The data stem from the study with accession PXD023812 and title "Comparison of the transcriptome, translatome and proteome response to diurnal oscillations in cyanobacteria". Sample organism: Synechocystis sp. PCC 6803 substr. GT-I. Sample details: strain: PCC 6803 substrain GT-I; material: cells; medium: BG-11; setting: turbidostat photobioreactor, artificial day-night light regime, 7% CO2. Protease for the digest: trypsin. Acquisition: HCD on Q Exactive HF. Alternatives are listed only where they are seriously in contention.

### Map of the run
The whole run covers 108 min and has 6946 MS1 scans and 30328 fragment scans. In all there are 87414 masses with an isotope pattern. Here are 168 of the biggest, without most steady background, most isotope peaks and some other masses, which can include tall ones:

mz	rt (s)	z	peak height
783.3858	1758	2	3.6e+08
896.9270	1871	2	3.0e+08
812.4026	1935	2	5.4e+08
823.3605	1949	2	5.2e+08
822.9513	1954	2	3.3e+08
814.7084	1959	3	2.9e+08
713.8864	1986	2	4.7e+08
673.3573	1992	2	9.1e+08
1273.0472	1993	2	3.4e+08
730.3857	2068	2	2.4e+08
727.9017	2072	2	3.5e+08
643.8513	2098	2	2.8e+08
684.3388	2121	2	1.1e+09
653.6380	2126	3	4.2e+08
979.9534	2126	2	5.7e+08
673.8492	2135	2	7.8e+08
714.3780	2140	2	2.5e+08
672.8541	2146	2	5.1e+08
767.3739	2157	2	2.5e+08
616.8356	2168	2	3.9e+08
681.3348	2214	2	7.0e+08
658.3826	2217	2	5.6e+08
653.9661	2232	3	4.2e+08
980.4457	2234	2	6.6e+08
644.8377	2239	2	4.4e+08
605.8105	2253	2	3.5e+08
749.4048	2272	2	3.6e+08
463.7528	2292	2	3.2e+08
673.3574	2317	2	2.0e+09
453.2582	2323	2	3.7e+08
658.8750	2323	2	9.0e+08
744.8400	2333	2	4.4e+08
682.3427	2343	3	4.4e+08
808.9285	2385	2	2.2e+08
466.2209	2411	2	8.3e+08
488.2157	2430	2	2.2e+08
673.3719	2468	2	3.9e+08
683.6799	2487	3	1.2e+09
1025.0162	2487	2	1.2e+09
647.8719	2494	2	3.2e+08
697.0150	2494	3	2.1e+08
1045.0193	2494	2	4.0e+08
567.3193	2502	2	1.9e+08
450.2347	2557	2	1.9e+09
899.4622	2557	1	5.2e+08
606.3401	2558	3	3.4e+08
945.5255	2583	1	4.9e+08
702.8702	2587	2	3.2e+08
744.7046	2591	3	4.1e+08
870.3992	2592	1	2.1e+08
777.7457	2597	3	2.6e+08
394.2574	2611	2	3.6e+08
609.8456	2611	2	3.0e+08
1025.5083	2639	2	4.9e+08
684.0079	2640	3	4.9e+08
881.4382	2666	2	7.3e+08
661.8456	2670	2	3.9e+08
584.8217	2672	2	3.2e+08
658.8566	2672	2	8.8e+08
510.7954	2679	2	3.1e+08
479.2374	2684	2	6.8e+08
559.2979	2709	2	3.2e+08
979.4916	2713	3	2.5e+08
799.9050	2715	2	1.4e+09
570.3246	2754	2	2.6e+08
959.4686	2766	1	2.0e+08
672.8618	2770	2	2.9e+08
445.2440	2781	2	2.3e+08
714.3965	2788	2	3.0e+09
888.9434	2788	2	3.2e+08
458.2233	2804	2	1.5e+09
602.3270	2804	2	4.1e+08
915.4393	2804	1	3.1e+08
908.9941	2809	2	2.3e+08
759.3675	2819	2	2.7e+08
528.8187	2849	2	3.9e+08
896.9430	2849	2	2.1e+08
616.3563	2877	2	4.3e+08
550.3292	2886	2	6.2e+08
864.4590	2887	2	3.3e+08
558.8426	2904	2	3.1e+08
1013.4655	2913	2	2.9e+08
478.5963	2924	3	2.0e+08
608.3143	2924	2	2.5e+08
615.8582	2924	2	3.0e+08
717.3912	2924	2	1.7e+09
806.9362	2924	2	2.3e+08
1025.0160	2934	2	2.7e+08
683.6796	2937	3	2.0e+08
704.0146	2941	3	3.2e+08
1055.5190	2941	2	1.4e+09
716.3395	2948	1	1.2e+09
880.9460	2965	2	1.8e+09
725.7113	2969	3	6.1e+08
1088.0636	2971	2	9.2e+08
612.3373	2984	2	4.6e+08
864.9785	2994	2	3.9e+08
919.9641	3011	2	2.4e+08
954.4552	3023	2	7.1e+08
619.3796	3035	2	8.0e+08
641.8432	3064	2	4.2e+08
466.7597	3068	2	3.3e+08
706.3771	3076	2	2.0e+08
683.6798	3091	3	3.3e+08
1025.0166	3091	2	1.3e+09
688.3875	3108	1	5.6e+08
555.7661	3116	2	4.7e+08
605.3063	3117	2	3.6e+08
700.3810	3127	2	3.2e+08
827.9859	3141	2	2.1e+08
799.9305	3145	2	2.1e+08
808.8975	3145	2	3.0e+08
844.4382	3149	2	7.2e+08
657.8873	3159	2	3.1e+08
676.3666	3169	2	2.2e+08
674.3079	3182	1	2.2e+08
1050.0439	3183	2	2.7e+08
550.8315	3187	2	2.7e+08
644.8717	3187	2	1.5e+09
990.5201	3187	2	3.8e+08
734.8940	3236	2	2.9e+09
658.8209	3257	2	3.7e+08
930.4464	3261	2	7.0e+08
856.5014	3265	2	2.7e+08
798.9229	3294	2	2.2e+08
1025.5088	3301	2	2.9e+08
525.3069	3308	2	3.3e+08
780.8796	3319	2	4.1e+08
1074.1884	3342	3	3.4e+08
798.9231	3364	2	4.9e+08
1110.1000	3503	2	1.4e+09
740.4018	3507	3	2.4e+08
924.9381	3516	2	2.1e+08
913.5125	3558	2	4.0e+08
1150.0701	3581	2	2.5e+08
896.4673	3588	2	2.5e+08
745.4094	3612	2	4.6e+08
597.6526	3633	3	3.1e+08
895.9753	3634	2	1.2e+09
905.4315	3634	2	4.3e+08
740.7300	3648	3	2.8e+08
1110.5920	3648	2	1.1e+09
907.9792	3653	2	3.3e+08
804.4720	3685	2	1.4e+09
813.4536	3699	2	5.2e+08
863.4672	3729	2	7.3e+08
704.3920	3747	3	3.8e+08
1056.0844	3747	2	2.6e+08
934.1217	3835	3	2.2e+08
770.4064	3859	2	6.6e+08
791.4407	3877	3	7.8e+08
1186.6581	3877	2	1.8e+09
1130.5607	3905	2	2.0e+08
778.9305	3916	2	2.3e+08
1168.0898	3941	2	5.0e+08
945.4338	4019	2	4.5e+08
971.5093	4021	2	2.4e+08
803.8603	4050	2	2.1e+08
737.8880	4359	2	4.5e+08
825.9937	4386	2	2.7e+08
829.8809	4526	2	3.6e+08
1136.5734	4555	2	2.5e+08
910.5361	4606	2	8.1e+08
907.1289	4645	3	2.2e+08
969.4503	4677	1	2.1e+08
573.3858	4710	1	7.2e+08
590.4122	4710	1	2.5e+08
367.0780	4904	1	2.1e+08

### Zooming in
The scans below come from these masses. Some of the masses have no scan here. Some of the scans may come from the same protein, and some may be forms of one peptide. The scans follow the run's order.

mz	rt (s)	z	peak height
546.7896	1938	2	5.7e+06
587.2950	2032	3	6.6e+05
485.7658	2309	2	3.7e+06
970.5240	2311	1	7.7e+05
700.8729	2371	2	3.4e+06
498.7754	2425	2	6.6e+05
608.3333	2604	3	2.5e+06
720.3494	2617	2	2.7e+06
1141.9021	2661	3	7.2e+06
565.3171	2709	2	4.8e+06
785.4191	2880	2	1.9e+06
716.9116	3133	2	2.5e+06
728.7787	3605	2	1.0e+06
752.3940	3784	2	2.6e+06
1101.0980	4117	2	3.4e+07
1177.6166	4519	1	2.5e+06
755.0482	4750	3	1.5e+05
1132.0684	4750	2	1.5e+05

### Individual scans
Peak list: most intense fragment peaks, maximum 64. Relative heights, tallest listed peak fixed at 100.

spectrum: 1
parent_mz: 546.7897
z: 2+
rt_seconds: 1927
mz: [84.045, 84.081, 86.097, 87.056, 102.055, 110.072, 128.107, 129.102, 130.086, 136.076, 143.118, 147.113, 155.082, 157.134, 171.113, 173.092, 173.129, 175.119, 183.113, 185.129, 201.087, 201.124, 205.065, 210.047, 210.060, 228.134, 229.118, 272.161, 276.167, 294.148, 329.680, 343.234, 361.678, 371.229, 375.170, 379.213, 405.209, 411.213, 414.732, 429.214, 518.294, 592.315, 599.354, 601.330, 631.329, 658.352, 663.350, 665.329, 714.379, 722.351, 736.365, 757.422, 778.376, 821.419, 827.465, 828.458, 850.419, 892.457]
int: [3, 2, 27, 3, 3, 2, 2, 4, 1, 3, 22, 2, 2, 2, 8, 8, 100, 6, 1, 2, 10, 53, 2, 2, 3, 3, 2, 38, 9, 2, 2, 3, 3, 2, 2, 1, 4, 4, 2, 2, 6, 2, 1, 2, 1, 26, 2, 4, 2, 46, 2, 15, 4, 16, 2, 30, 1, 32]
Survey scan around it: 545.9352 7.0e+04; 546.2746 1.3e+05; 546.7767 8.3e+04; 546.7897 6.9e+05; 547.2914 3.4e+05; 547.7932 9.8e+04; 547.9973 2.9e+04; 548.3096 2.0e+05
Ion assignments:
y1 +R	175.119
y2 +T	276.167
y3 +E	405.209
y4 +I	518.294
y5 +M[+15.9949]	665.329
y6 +G	722.351
y6++	361.678
y7 +V	821.419
y7++	411.213
y8 +A	892.457
b2 +SI	201.124
b3 +A	272.161
b4 +V	371.229
y5-CH4SO	601.330
y6-CH4SO	658.352
y6-CH4SO++	329.680
y7-CH4SO	757.422
y7-CH4SO++	379.213
y8-CH4SO	828.458
b2-H2O	183.113
a2	173.129
a4	343.234
int(AV-CO)	143.118
int(IA-CO)	157.134
int(AV)	171.113
int(IA)	185.129
int(GM[+15.9949])	205.065
int(AVG)	228.134
int(AVGM[+15.9949])	375.170
imm. E-H2O	84.045
imm. L/I	86.097
imm. E	102.055
Putative peptide: SIAVGM[+15.9949]IETR
Confidence in the match: 0.99
Source protein: Carboxysome shell protein CcmK2 (ccmK2, P72761)

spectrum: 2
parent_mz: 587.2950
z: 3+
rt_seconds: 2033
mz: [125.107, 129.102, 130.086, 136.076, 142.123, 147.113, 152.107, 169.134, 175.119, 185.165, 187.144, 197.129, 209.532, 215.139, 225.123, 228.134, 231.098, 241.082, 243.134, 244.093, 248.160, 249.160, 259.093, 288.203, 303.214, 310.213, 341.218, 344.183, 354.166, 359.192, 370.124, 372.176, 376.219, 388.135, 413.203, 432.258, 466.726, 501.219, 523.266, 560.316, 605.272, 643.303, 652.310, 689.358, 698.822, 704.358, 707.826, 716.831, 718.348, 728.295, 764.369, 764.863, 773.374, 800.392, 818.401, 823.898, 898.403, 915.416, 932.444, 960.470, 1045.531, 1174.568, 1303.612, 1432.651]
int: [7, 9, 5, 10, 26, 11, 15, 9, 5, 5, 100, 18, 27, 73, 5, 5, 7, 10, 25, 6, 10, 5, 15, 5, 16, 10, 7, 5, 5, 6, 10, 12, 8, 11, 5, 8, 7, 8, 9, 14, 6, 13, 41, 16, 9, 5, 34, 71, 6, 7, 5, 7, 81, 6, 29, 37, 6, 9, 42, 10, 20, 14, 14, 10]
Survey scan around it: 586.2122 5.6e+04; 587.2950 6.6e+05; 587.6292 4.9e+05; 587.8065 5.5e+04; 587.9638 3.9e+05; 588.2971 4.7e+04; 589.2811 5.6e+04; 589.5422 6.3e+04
Ion assignments:
y1 +K	147.113
y2 +R	303.214
y3 +E	432.258
y4 +Q	560.316
y5 +E	689.358
y6 +E	818.401
y7 +N	932.444
y7++	466.726
y8 +L	1045.531
y8++	523.266
y9 +E	1174.568
y10 +E	1303.612
y10++	652.310
y11 +E	1432.651
y11++	716.831
y12++ +I	773.374
y13++ +T	823.898
b2 +LT	215.139
y1-H2O	129.102
y1-NH3	130.086
y6-H2O	800.392
y7-NH3	915.416
y10-H2O++	643.303
y11-H2O++	707.826
y12-H2O++	764.369
y12-NH3++	764.863
b2-H2O	197.129
b3-H2O	310.213
a2	187.144
int(IE-H2O)	225.123
int(LN)	228.134
int(EE-CO)	231.098
int(EE-H2O)	241.082
int(IE)	243.134
int(NE)	244.093
int(EE)	259.093
int(TIE)	344.183
int(IEE-H2O)	354.166
int(EEE-H2O)	370.124
int(IEE)	372.176
int(EEE)	388.135
int(IEEE)	501.219
Putative peptide: LTIEEELNEEQERK
Confidence in the match: 0.99
Source protein: Slr1301 protein (slr1301, P72839)

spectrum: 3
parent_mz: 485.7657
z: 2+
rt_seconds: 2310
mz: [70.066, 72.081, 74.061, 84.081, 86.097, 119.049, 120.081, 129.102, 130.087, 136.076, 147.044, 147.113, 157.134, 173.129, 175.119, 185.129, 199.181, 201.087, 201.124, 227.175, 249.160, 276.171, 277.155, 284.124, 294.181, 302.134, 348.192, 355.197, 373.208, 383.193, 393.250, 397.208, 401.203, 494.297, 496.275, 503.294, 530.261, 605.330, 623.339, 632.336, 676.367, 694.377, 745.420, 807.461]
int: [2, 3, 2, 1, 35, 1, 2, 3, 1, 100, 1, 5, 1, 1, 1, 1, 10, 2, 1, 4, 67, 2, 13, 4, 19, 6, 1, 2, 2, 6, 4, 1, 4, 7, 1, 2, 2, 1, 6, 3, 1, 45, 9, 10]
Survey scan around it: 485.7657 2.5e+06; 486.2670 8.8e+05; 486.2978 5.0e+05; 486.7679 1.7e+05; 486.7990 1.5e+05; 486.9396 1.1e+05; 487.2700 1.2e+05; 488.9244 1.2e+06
Ion assignments:
y1 +K	147.113
y2 +F	294.181
y3 +V	393.250
y4 +T	494.297
y5 +E	623.339
y6 +A	694.377
y7 +L	807.461
b2 +YL	277.155
b3 +A	348.192
y1-H2O	129.102
y1-NH3	130.087
y2-H2O	276.171
y5-H2O	605.330
y6-H2O	676.367
a2	249.160
int(LA-CO)	157.134
int(TV-CO)	173.129
int(LA)	185.129
int(AE)	201.087
int(TV)	201.124
int(AET-H2O)	284.124
int(AET)	302.134
int(AETV)	401.203
imm. V	72.081
imm. T	74.061
imm. K-NH3	84.081
imm. L/I	86.097
imm. F	120.081
imm. Y	136.076
Putative peptide: YLAETVFK
Confidence in the match: 0.99
Source protein: Asparagine--tRNA ligase (asnS, P52276)

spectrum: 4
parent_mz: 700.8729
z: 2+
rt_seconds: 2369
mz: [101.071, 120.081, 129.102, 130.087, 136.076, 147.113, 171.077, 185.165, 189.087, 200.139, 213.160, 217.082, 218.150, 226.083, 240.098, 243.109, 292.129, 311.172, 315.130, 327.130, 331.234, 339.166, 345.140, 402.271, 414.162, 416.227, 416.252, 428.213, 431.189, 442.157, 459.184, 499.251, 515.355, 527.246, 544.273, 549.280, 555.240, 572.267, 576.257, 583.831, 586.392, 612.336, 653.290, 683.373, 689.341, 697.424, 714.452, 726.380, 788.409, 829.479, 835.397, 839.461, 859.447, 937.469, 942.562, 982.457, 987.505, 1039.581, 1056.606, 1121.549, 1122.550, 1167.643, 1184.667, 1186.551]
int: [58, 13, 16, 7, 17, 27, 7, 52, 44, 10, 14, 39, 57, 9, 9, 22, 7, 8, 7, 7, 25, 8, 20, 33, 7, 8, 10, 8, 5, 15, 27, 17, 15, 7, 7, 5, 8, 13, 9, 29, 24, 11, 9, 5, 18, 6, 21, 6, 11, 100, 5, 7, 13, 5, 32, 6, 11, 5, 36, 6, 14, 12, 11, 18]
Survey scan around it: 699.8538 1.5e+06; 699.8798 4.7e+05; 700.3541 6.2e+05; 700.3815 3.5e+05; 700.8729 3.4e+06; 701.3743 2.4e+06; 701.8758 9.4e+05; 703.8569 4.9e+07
Ion assignments:
y1 +K	147.113
y2 +A	218.150
y3 +I	331.234
y4 +A	402.271
y5 +L	515.355
y6 +A	586.392
y7 +Q	714.452
y8 +D	829.479
y9 +I	942.562
y10 +N	1056.606
y11 +Q	1184.667
b2 +SE	217.082
b3 +Q	345.140
b4 +N	459.184
b5 +I	572.267
y1-H2O	129.102
y1-NH3	130.087
y2-H2O	200.139
y7-NH3	697.424
y10-NH3	1039.581
y11-NH3	1167.643
y11-H2O++	583.831
b3-H2O	327.130
b4-NH3	442.157
b5-NH3	555.240
b9-NH3	982.457
a2	189.087
a4	431.189
a5	544.273
int(QN)	243.109
int(DQA)	315.130
int(IDQA)	428.213
imm. Q	101.071
Putative peptide: SEQNIDQALAIAK
Confidence in the match: 0.99
Source protein: Histidinol dehydrogenase (hisD, P73058)

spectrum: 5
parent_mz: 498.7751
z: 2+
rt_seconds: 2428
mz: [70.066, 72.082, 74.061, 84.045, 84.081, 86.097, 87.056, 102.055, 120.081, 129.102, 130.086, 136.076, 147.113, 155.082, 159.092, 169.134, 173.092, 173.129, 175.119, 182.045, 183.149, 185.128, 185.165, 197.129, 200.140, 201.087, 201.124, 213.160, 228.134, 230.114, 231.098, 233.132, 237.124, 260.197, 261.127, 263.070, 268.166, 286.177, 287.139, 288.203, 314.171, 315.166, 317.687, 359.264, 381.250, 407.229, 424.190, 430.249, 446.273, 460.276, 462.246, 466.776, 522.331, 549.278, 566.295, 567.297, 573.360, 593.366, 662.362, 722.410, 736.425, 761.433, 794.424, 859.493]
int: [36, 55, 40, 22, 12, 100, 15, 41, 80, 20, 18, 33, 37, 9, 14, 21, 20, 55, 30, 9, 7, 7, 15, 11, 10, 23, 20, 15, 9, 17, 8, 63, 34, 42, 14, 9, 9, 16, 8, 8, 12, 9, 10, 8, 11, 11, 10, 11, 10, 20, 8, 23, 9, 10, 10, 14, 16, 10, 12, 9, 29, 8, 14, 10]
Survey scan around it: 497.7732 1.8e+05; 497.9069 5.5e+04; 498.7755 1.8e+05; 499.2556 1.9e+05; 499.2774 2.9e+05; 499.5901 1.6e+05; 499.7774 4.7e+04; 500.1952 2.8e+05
Ion assignments:
y1 +K	147.113
y2 +I	260.197
y4 +AE	460.276
y5 +L	573.360
y6 +Y	736.425
b2 +M[+15.9949]L	261.127
b3 +Y	424.190
y1-H2O	129.102
y1-NH3	130.086
b2-CH4SO	197.129
a2	233.132
precursor-CH4SO++	466.776
int(LAE)	314.171
imm. E-H2O	84.045
imm. K-NH3	84.081
imm. L/I	86.097
imm. E	102.055
imm. Y	136.076
Putative peptide: M[+15.9949]LYLAEIK
Confidence in the match: 0.99
Source protein: Slr1301 protein (slr1301, P72839)

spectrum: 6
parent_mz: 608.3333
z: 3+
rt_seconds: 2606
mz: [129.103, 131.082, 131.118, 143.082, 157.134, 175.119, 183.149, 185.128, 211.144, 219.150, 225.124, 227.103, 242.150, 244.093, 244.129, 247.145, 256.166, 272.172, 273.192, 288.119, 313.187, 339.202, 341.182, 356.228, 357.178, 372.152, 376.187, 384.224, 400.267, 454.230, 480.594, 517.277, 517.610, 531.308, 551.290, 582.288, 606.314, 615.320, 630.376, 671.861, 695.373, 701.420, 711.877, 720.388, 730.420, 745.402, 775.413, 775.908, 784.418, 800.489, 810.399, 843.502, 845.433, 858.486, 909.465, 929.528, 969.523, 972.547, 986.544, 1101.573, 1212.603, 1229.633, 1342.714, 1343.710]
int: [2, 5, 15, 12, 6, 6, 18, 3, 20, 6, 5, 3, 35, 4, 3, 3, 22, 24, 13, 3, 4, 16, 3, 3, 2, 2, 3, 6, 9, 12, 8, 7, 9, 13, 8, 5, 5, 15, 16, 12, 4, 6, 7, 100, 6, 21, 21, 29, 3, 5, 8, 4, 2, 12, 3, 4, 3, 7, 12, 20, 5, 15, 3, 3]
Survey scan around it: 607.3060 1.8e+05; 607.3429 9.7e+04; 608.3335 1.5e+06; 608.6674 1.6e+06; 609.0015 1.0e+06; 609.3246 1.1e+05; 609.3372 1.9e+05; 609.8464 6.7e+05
Ion assignments:
y1 +R	175.119
y2 +P	272.172
y3 +K	400.267
y4 +M	531.308
y5 +V	630.376
y6 +D	745.402
y7 +L	858.486
y8 +Q	986.544
y9 +D	1101.573
y9++	551.290
y10 +Q	1229.633
y10++	615.320
y11 +L	1342.714
y11++	671.861
y12++ +P	720.388
y13++ +Q	784.418
b2 +AA	143.082
b3 +L	256.166
b4 +Q	384.224
y8-NH3	969.523
y10-NH3	1212.603
y10-H2O++	606.314
y12-NH3++	711.877
y13-H2O++	775.413
y13-NH3++	775.908
a4	356.228
int(AL-CO)	157.134
int(PL-CO)	183.149
int(AL)	185.128
int(PL)	211.144
int(LQ)	242.150
int(QD)	244.093
int(ALQ)	313.187
int(LQP)	339.202
int(LQD)	357.178
int(QDQ)	372.152
int(PLQD)	454.230
int(PLQDQ)	582.288
int(PLQDQL)	695.373
y11 iso1	1343.710
Putative peptide: AALQPLQDQLDVMKPR
Confidence in the match: 0.99
Source protein: Slr1301 protein (slr1301, P72839)

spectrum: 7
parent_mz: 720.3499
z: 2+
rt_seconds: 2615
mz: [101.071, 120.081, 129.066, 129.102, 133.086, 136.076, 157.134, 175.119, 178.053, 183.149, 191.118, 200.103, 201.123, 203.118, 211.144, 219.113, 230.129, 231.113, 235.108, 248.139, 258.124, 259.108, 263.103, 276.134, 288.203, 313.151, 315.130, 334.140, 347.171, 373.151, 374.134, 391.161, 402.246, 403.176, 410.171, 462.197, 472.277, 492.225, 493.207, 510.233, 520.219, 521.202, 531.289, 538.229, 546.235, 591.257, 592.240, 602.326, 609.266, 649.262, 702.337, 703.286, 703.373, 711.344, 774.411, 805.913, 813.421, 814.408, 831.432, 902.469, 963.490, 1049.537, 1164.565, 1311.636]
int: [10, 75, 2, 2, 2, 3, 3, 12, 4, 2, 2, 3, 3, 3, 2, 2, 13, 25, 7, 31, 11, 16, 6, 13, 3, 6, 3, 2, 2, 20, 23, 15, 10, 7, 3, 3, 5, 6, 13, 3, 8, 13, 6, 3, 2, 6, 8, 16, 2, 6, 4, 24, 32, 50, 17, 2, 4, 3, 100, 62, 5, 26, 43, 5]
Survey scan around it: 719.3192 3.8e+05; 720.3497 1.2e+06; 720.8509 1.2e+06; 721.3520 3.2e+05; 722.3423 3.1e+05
Ion assignments:
y1 +R	175.119
y2 +L	288.203
y3 +N	402.246
y4 +E	531.289
y5 +A	602.326
y6 +T	703.373
y7 +A	774.411
y8 +G	831.432
y9 +A	902.469
y10 +F	1049.537
y11 +D	1164.565
y12 +F	1311.636
b2 +QF	276.134
b3 +D	391.161
b4 +F	538.229
b5 +A	609.266
y8-H2O	813.421
y8-NH3	814.408
b2-H2O	258.124
b2-NH3	259.108
b3-H2O	373.151
b3-NH3	374.134
b4-H2O	520.219
b4-NH3	521.202
b5-H2O	591.257
b5-NH3	592.240
b6-NH3	649.262
a1	101.071
a2	248.139
a4	510.233
precursor-H2O++	711.344
int(AG)	129.066
int(FA-CO)	191.118
int(AGA)	200.103
int(FA)	219.113
int(FD-CO)	235.108
int(FD)	263.103
int(AEN)	315.130
int(DFA)	334.140
int(FAGA)	347.171
int(FDF)	410.171
imm. F	120.081
Putative peptide: QFDFAGATAENLR
Confidence in the match: 0.99
Source protein: Histidinol dehydrogenase (hisD, P73058)

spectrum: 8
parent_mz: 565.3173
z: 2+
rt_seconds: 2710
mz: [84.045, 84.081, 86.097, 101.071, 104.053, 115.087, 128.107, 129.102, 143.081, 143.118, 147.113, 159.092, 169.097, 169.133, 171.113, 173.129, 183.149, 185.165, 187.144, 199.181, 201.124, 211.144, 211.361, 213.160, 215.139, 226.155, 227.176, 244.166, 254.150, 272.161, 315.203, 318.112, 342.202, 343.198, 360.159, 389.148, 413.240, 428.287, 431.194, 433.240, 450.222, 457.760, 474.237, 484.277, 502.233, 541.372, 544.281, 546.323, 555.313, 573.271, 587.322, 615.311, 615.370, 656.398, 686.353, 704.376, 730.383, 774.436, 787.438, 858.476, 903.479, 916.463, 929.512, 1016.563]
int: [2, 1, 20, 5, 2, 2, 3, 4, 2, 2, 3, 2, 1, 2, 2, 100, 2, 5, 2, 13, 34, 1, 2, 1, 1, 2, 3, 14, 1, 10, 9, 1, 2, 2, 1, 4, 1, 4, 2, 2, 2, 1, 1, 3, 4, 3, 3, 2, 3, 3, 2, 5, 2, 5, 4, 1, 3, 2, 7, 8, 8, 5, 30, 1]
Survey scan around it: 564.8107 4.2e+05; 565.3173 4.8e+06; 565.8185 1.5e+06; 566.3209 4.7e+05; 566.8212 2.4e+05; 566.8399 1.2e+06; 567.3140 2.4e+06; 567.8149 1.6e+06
Ion assignments:
y1 +K	147.113
y2 +P	244.166
y3 +A	315.203
y4 +L	428.287
y5 +I	541.372
y6 +D	656.398
y7 +M	787.438
y8 +A	858.476
y9 +A	929.512
b2 +TV	201.124
b3 +A	272.161
b4 +A	343.198
b5 +M	474.237
y1-H2O	129.102
y2-H2O	226.155
b3-H2O	254.150
a2	173.129
int(AA-CO)	115.087
int(AA)	143.081
int(VA-CO)	143.118
int(AP)	169.097
int(VA)	171.113
int(IL-CO)	199.181
int(IL)	227.176
int(AMD)	318.112
int(DIL)	342.202
int(MDI)	360.159
int(AAMD)	389.148
int(DILA)	413.240
int(AMDI)	431.194
imm. K-NH3	84.081
imm. L/I	86.097
imm. M	104.053
Putative peptide: TVAAMDILAPK
Confidence in the match: 0.99
Source protein: Asparagine--tRNA ligase (asnS, P52276)

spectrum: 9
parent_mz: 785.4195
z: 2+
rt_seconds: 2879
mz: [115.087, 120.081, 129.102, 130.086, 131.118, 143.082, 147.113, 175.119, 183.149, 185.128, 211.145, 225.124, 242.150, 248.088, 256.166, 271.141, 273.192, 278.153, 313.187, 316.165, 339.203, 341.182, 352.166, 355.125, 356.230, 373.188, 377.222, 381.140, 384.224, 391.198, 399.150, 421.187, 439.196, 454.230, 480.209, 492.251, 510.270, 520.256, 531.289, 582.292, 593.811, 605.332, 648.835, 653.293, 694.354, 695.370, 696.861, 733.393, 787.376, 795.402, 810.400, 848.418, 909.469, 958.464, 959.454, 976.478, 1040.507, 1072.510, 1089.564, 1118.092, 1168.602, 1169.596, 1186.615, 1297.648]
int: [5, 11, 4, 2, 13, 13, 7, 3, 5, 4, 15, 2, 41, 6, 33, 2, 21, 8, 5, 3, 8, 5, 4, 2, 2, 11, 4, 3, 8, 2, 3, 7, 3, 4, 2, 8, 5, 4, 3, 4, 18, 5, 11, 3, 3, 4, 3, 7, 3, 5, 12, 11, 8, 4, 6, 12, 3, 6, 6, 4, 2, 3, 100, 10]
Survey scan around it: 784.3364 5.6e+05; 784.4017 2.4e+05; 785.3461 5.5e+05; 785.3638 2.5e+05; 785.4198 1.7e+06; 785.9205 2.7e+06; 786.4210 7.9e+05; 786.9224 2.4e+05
Compared with scan 6, the neutral mass is about 253.15 Da lighter. Recurring here: that scan's b2, b3 and b4. Shifted by that mass: scan 6's y3 to 147.113 (y1 here), y4 to 278.153 (y2 here), y5 to 377.222 (y3 here), y6 to 492.251 (y4 here), y7 to 605.332 (y5 here).
Ion assignments:
y1 +K	147.113
y2 +M	278.153
y3 +V	377.222
y4 +D	492.251
y5 +L	605.332
y6 +Q	733.393
y7 +D	848.418
y8 +Q	976.478
y9 +L	1089.564
y10 +P	1186.615
y10++	593.811
b2 +AA	143.082
b3 +L	256.166
b4 +Q	384.224
y1-H2O	129.102
y1-NH3	130.086
y8-H2O	958.464
y8-NH3	959.454
y10-H2O	1168.602
y10-NH3	1169.596
y11-NH3	1297.648
y11-H2O++	648.835
a2	115.087
a4	356.230
int(PL-CO)	183.149
int(AL)	185.128
int(PL)	211.145
int(LQ)	242.150
int(ALQ)	313.187
int(LQP)	339.203
int(PLQD)	454.230
int(PLQDQ)	582.292
int(PLQDQL)	695.370
Putative peptide: AALQPLQDQLDVMK
Confidence in the match: 0.99
Source protein: Slr1301 protein (slr1301, P72839)

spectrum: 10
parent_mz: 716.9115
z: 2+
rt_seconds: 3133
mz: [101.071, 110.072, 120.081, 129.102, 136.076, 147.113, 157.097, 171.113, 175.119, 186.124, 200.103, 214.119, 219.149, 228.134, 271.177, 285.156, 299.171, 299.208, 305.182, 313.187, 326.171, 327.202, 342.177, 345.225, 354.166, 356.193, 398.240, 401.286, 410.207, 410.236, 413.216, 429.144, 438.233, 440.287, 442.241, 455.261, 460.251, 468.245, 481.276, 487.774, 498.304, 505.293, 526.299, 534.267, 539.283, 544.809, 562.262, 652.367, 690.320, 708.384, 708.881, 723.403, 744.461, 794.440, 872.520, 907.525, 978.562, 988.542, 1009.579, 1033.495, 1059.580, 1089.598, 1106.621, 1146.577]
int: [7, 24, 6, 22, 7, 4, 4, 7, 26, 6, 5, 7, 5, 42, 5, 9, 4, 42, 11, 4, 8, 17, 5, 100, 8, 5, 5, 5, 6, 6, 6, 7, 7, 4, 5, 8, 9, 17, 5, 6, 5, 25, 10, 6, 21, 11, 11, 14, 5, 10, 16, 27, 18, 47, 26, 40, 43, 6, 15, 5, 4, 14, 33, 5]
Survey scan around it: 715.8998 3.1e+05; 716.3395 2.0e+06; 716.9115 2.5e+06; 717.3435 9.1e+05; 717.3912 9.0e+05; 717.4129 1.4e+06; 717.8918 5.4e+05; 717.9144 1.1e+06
Ion assignments:
y1 +K	147.113
y3 +GT	305.182
y4 +Y	468.245
y5 +A	539.283
y6 +I	652.367
y7 +A	723.403
y8 +A	794.440
y9 +L	907.525
y10 +A	978.562
y11 +Q	1106.621
b2 +LG	171.113
b3 +G	228.134
b4 +V	327.202
b5 +Q	455.261
b6 +A	526.299
y1-H2O	129.102
y10-NH3++	481.276
y11-NH3	1089.598
y11-H2O++	544.809
b5-NH3	438.233
a4	299.208
a6	498.304
int(GV)	157.097
int(QA)	200.103
int(GGV)	214.119
int(GVQ)	285.156
int(VQA)	299.171
int(QAL)	313.187
int(GGVQ)	342.177
int(GVQA)	356.193
imm. Q	101.071
imm. Y	136.076
Putative peptide: LGGVQALAAIAYGTK
Confidence in the match: 0.99
Source protein: Histidinol dehydrogenase (hisD, P73058)

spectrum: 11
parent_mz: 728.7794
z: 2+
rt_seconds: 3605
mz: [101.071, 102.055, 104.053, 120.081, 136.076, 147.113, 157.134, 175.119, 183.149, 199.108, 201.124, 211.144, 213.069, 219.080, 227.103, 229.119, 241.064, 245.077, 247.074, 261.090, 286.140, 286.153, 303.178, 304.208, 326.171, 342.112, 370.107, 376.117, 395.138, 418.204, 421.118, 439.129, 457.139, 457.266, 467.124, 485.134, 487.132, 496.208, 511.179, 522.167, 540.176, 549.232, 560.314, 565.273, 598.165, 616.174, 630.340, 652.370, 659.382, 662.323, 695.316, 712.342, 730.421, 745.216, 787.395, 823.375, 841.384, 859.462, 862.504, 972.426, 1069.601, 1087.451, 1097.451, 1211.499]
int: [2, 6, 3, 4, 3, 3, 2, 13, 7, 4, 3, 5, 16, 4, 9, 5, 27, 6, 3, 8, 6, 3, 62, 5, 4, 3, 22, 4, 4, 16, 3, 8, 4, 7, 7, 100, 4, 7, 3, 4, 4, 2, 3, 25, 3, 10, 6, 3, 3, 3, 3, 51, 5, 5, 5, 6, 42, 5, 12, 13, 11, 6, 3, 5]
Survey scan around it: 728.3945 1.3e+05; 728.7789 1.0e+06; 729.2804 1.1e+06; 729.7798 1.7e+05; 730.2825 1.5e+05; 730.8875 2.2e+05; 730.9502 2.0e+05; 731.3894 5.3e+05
Ion assignments:
y1 +R	175.119
y2 +Q	303.178
y3 +D	418.204
y4 +F	565.273
y5 +F	712.342
y6 +E	841.384
y7 +M	972.426
y8 +D	1087.451
b2 +C[+39.9949]P	241.064
b3 +E	370.107
b4 +D	485.134
b5 +M	616.174
b6 +E	745.216
y2-NH3	286.153
y5-NH3	695.316
y6-H2O	823.375
b4-H2O	467.124
b5-H2O	598.165
a2	213.069
a3	342.112
a4	457.139
int(PE-CO)	199.108
int(DM-CO)	219.080
int(PE)	227.103
int(ED)	245.077
int(DM)	247.074
int(ME)	261.090
int(EDM)	376.117
imm. Q	101.071
imm. E	102.055
imm. M	104.053
imm. F	120.081
Putative peptide: C[+39.9949]PEDMEFFDQR
Confidence in the match: 0.75
Source protein: Asparagine--tRNA ligase (asnS, P52276), if the peptide is right

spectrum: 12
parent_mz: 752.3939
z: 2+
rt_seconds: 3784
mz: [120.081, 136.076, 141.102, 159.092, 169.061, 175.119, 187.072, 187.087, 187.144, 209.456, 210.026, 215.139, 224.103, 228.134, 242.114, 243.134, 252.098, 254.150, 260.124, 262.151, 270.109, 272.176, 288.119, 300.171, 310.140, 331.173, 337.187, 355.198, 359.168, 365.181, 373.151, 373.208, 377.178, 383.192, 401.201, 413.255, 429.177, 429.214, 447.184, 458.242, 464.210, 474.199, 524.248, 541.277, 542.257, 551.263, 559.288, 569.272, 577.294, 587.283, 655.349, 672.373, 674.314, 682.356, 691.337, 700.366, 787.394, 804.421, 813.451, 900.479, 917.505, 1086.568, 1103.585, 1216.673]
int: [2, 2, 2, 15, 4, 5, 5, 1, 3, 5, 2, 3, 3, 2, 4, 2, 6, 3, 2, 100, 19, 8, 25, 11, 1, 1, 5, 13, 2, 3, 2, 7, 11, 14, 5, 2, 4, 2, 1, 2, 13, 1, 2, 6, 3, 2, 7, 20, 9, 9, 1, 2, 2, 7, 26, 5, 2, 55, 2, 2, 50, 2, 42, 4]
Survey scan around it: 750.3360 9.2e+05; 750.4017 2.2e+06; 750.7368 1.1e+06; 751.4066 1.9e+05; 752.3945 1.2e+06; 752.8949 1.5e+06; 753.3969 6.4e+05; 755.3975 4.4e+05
Ion assignments:
y1 +R	175.119
y2 +S	262.151
y3 +N[+0.9840]	377.178
y4 +S	464.210
y5 +L	577.294
y6 +N	691.337
y7 +L	804.421
y8 +I	917.505
y9 +W	1103.585
y10 +L	1216.673
b2 +EG	187.072
b3 +T	288.119
b4 +L	401.201
b5 +W	587.283
b6 +I	700.366
b7 +L	813.451
y3-H2O	359.168
y4-NH3	447.184
y5-H2O	559.288
y6-NH3	674.314
y7-NH3	787.394
y8-NH3	900.479
y9-NH3	1086.568
b2-H2O	169.061
b3-H2O	270.109
b4-H2O	383.192
b5-H2O	569.272
b6-H2O	682.356
a3	260.124
a4	373.208
a6	672.373
int(TL-CO)	187.144
int(TL)	215.139
int(LN)	228.134
int(LW-CO)	272.176
int(LW)	300.171
int(LWI)	413.255
int(GTLW)	458.242
imm. W	159.092
Putative peptide: EGTLWILNLSN[+0.9840]SR
Confidence in the match: 0.99
Source protein: Slr1301 protein (slr1301, P72839)

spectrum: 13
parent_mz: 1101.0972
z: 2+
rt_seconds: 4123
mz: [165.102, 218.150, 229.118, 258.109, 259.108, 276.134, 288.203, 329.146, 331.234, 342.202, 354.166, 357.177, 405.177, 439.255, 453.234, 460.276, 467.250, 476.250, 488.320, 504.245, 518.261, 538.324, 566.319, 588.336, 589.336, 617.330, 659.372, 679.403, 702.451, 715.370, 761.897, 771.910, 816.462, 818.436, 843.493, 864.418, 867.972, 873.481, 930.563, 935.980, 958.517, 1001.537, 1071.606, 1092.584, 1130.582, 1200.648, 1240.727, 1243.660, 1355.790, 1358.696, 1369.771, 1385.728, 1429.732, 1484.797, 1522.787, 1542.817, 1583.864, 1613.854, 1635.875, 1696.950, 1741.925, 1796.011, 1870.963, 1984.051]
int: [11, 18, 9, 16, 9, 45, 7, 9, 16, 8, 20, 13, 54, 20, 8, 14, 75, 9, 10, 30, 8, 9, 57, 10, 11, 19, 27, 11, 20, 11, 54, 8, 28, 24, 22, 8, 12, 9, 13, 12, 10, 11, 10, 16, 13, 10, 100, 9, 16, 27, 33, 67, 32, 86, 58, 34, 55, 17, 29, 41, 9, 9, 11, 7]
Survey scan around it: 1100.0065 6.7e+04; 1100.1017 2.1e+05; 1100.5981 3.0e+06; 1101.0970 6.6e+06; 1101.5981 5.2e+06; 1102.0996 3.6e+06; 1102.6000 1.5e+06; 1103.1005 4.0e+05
Ion assignments:
y2 +AK	218.150
y3 +L	331.234
y4 +E	460.276
y5 +Q	588.336
y6 +A	659.372
y8 +AI	843.493
y9 +D	958.517
y10 +L	1071.606
y11 +E	1200.648
y13 +GQ	1385.728
y14 +H	1522.787
y14++	761.897
y15 +I	1635.875
y15++	818.436
y16++ +V	867.972
b3 +[-17.0265]-QEL	354.166
b4 +L	467.250
b5 +V	566.319
b6 +I	679.403
b7 +H	816.462
b8 +G	873.481
b9 +Q	1001.537
b10 +E	1130.582
b11 +L	1243.660
b12 +D	1358.696
b13 +A	1429.732
b13++	715.370
b14 +I	1542.817
b14++	771.910
b15 +A	1613.854
b16 +Q	1741.925
b17 +E	1870.963
b17++	935.980
b18 +L	1984.051
a4	439.255
a5	538.324
precursor-NH3++	1092.584
int(LD)	229.118
int(QE)	258.109
int(AQE)	329.146
Putative peptide: [-17.0265]-QELLVIHGQELDAIAQELAK
Confidence in the match: 0.99
Source protein: Slr1301 protein (slr1301, P72839)

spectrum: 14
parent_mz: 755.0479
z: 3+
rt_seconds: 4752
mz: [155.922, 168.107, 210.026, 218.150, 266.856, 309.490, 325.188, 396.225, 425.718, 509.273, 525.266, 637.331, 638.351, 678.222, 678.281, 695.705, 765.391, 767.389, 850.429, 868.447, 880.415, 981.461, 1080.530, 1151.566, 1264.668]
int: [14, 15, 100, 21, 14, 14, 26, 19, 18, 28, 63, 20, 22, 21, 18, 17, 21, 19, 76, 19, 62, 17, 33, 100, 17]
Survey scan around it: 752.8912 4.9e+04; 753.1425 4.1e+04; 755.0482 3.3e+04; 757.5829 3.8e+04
Ion assignments:
y2 +AK	218.150
y4 +YQ	509.273
y5 +Q	637.331
y6 +Q	765.391
y7 +D	880.415
y9 +SL	1080.530
y10 +A	1151.566
y11 +I	1264.668
b3 +[+26.0157]-QGL	325.188
b4 +A	396.225
b5 +E	525.266
b6 +I	638.351
b7 +E	767.389
b8 +T	868.447
b8-H2O	850.429
b9-H2O	981.461
Putative peptide: [+26.0157]-QGLAEIETMIASLDQQYQAK
Confidence in the match: 0.90
Source protein: Slr1301 protein (slr1301, P72839)

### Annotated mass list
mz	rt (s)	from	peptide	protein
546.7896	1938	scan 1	SIAVGM[+15.9949]IETR	ccmK2
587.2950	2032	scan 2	LTIEEELNEEQERK	Slr1301 protein (P72839)
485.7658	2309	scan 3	YLAETVFK	asnS
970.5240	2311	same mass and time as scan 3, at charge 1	YLAETVFK	asnS
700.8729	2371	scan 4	SEQNIDQALAIAK	hisD
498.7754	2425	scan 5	M[+15.9949]LYLAEIK	Slr1301 protein (P72839)
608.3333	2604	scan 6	AALQPLQDQLDVMKPR	Slr1301 protein (P72839)
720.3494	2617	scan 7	QFDFAGATAENLR	hisD
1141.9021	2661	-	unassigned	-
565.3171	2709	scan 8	TVAAMDILAPK	asnS
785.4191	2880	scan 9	AALQPLQDQLDVMK	Slr1301 protein (P72839)
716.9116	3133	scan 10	LGGVQALAAIAYGTK	hisD
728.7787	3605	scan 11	C[+39.9949]PEDMEFFDQR (uncertain)	asnS, if the peptide is right
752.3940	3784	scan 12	EGTLWILNLSN[+0.9840]SR	Slr1301 protein (P72839)
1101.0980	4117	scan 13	[-17.0265]-QELLVIHGQELDAIAQELAK	Slr1301 protein (P72839)
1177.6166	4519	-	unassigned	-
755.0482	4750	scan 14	[+26.0157]-QGLAEIETMIASLDQQYQAK	Slr1301 protein (P72839)
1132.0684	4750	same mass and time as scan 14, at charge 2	[+26.0157]-QGLAEIETMIASLDQQYQAK	Slr1301 protein (P72839)

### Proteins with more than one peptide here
- Scans 2, 5, 6, 9, 12, 13 and 14: 7 peptides of Slr1301 protein (slr1301, P72839). These scans cover residues 1-8, 53-65, 239-258, 371-384, 460-479 and 509-524 of its 535 residues.
- Scans 3 and 8: 2 peptides of Asparagine--tRNA ligase (asnS, P52276). These scans cover residues 340-347 and 372-382 of its 462 residues. Scan 11 may belong here too.
- Scans 4, 7 and 10: 3 peptides of Histidinol dehydrogenase (hisD, P73058). These scans cover residues 22-34, 54-66 and 188-202 of its 434 residues.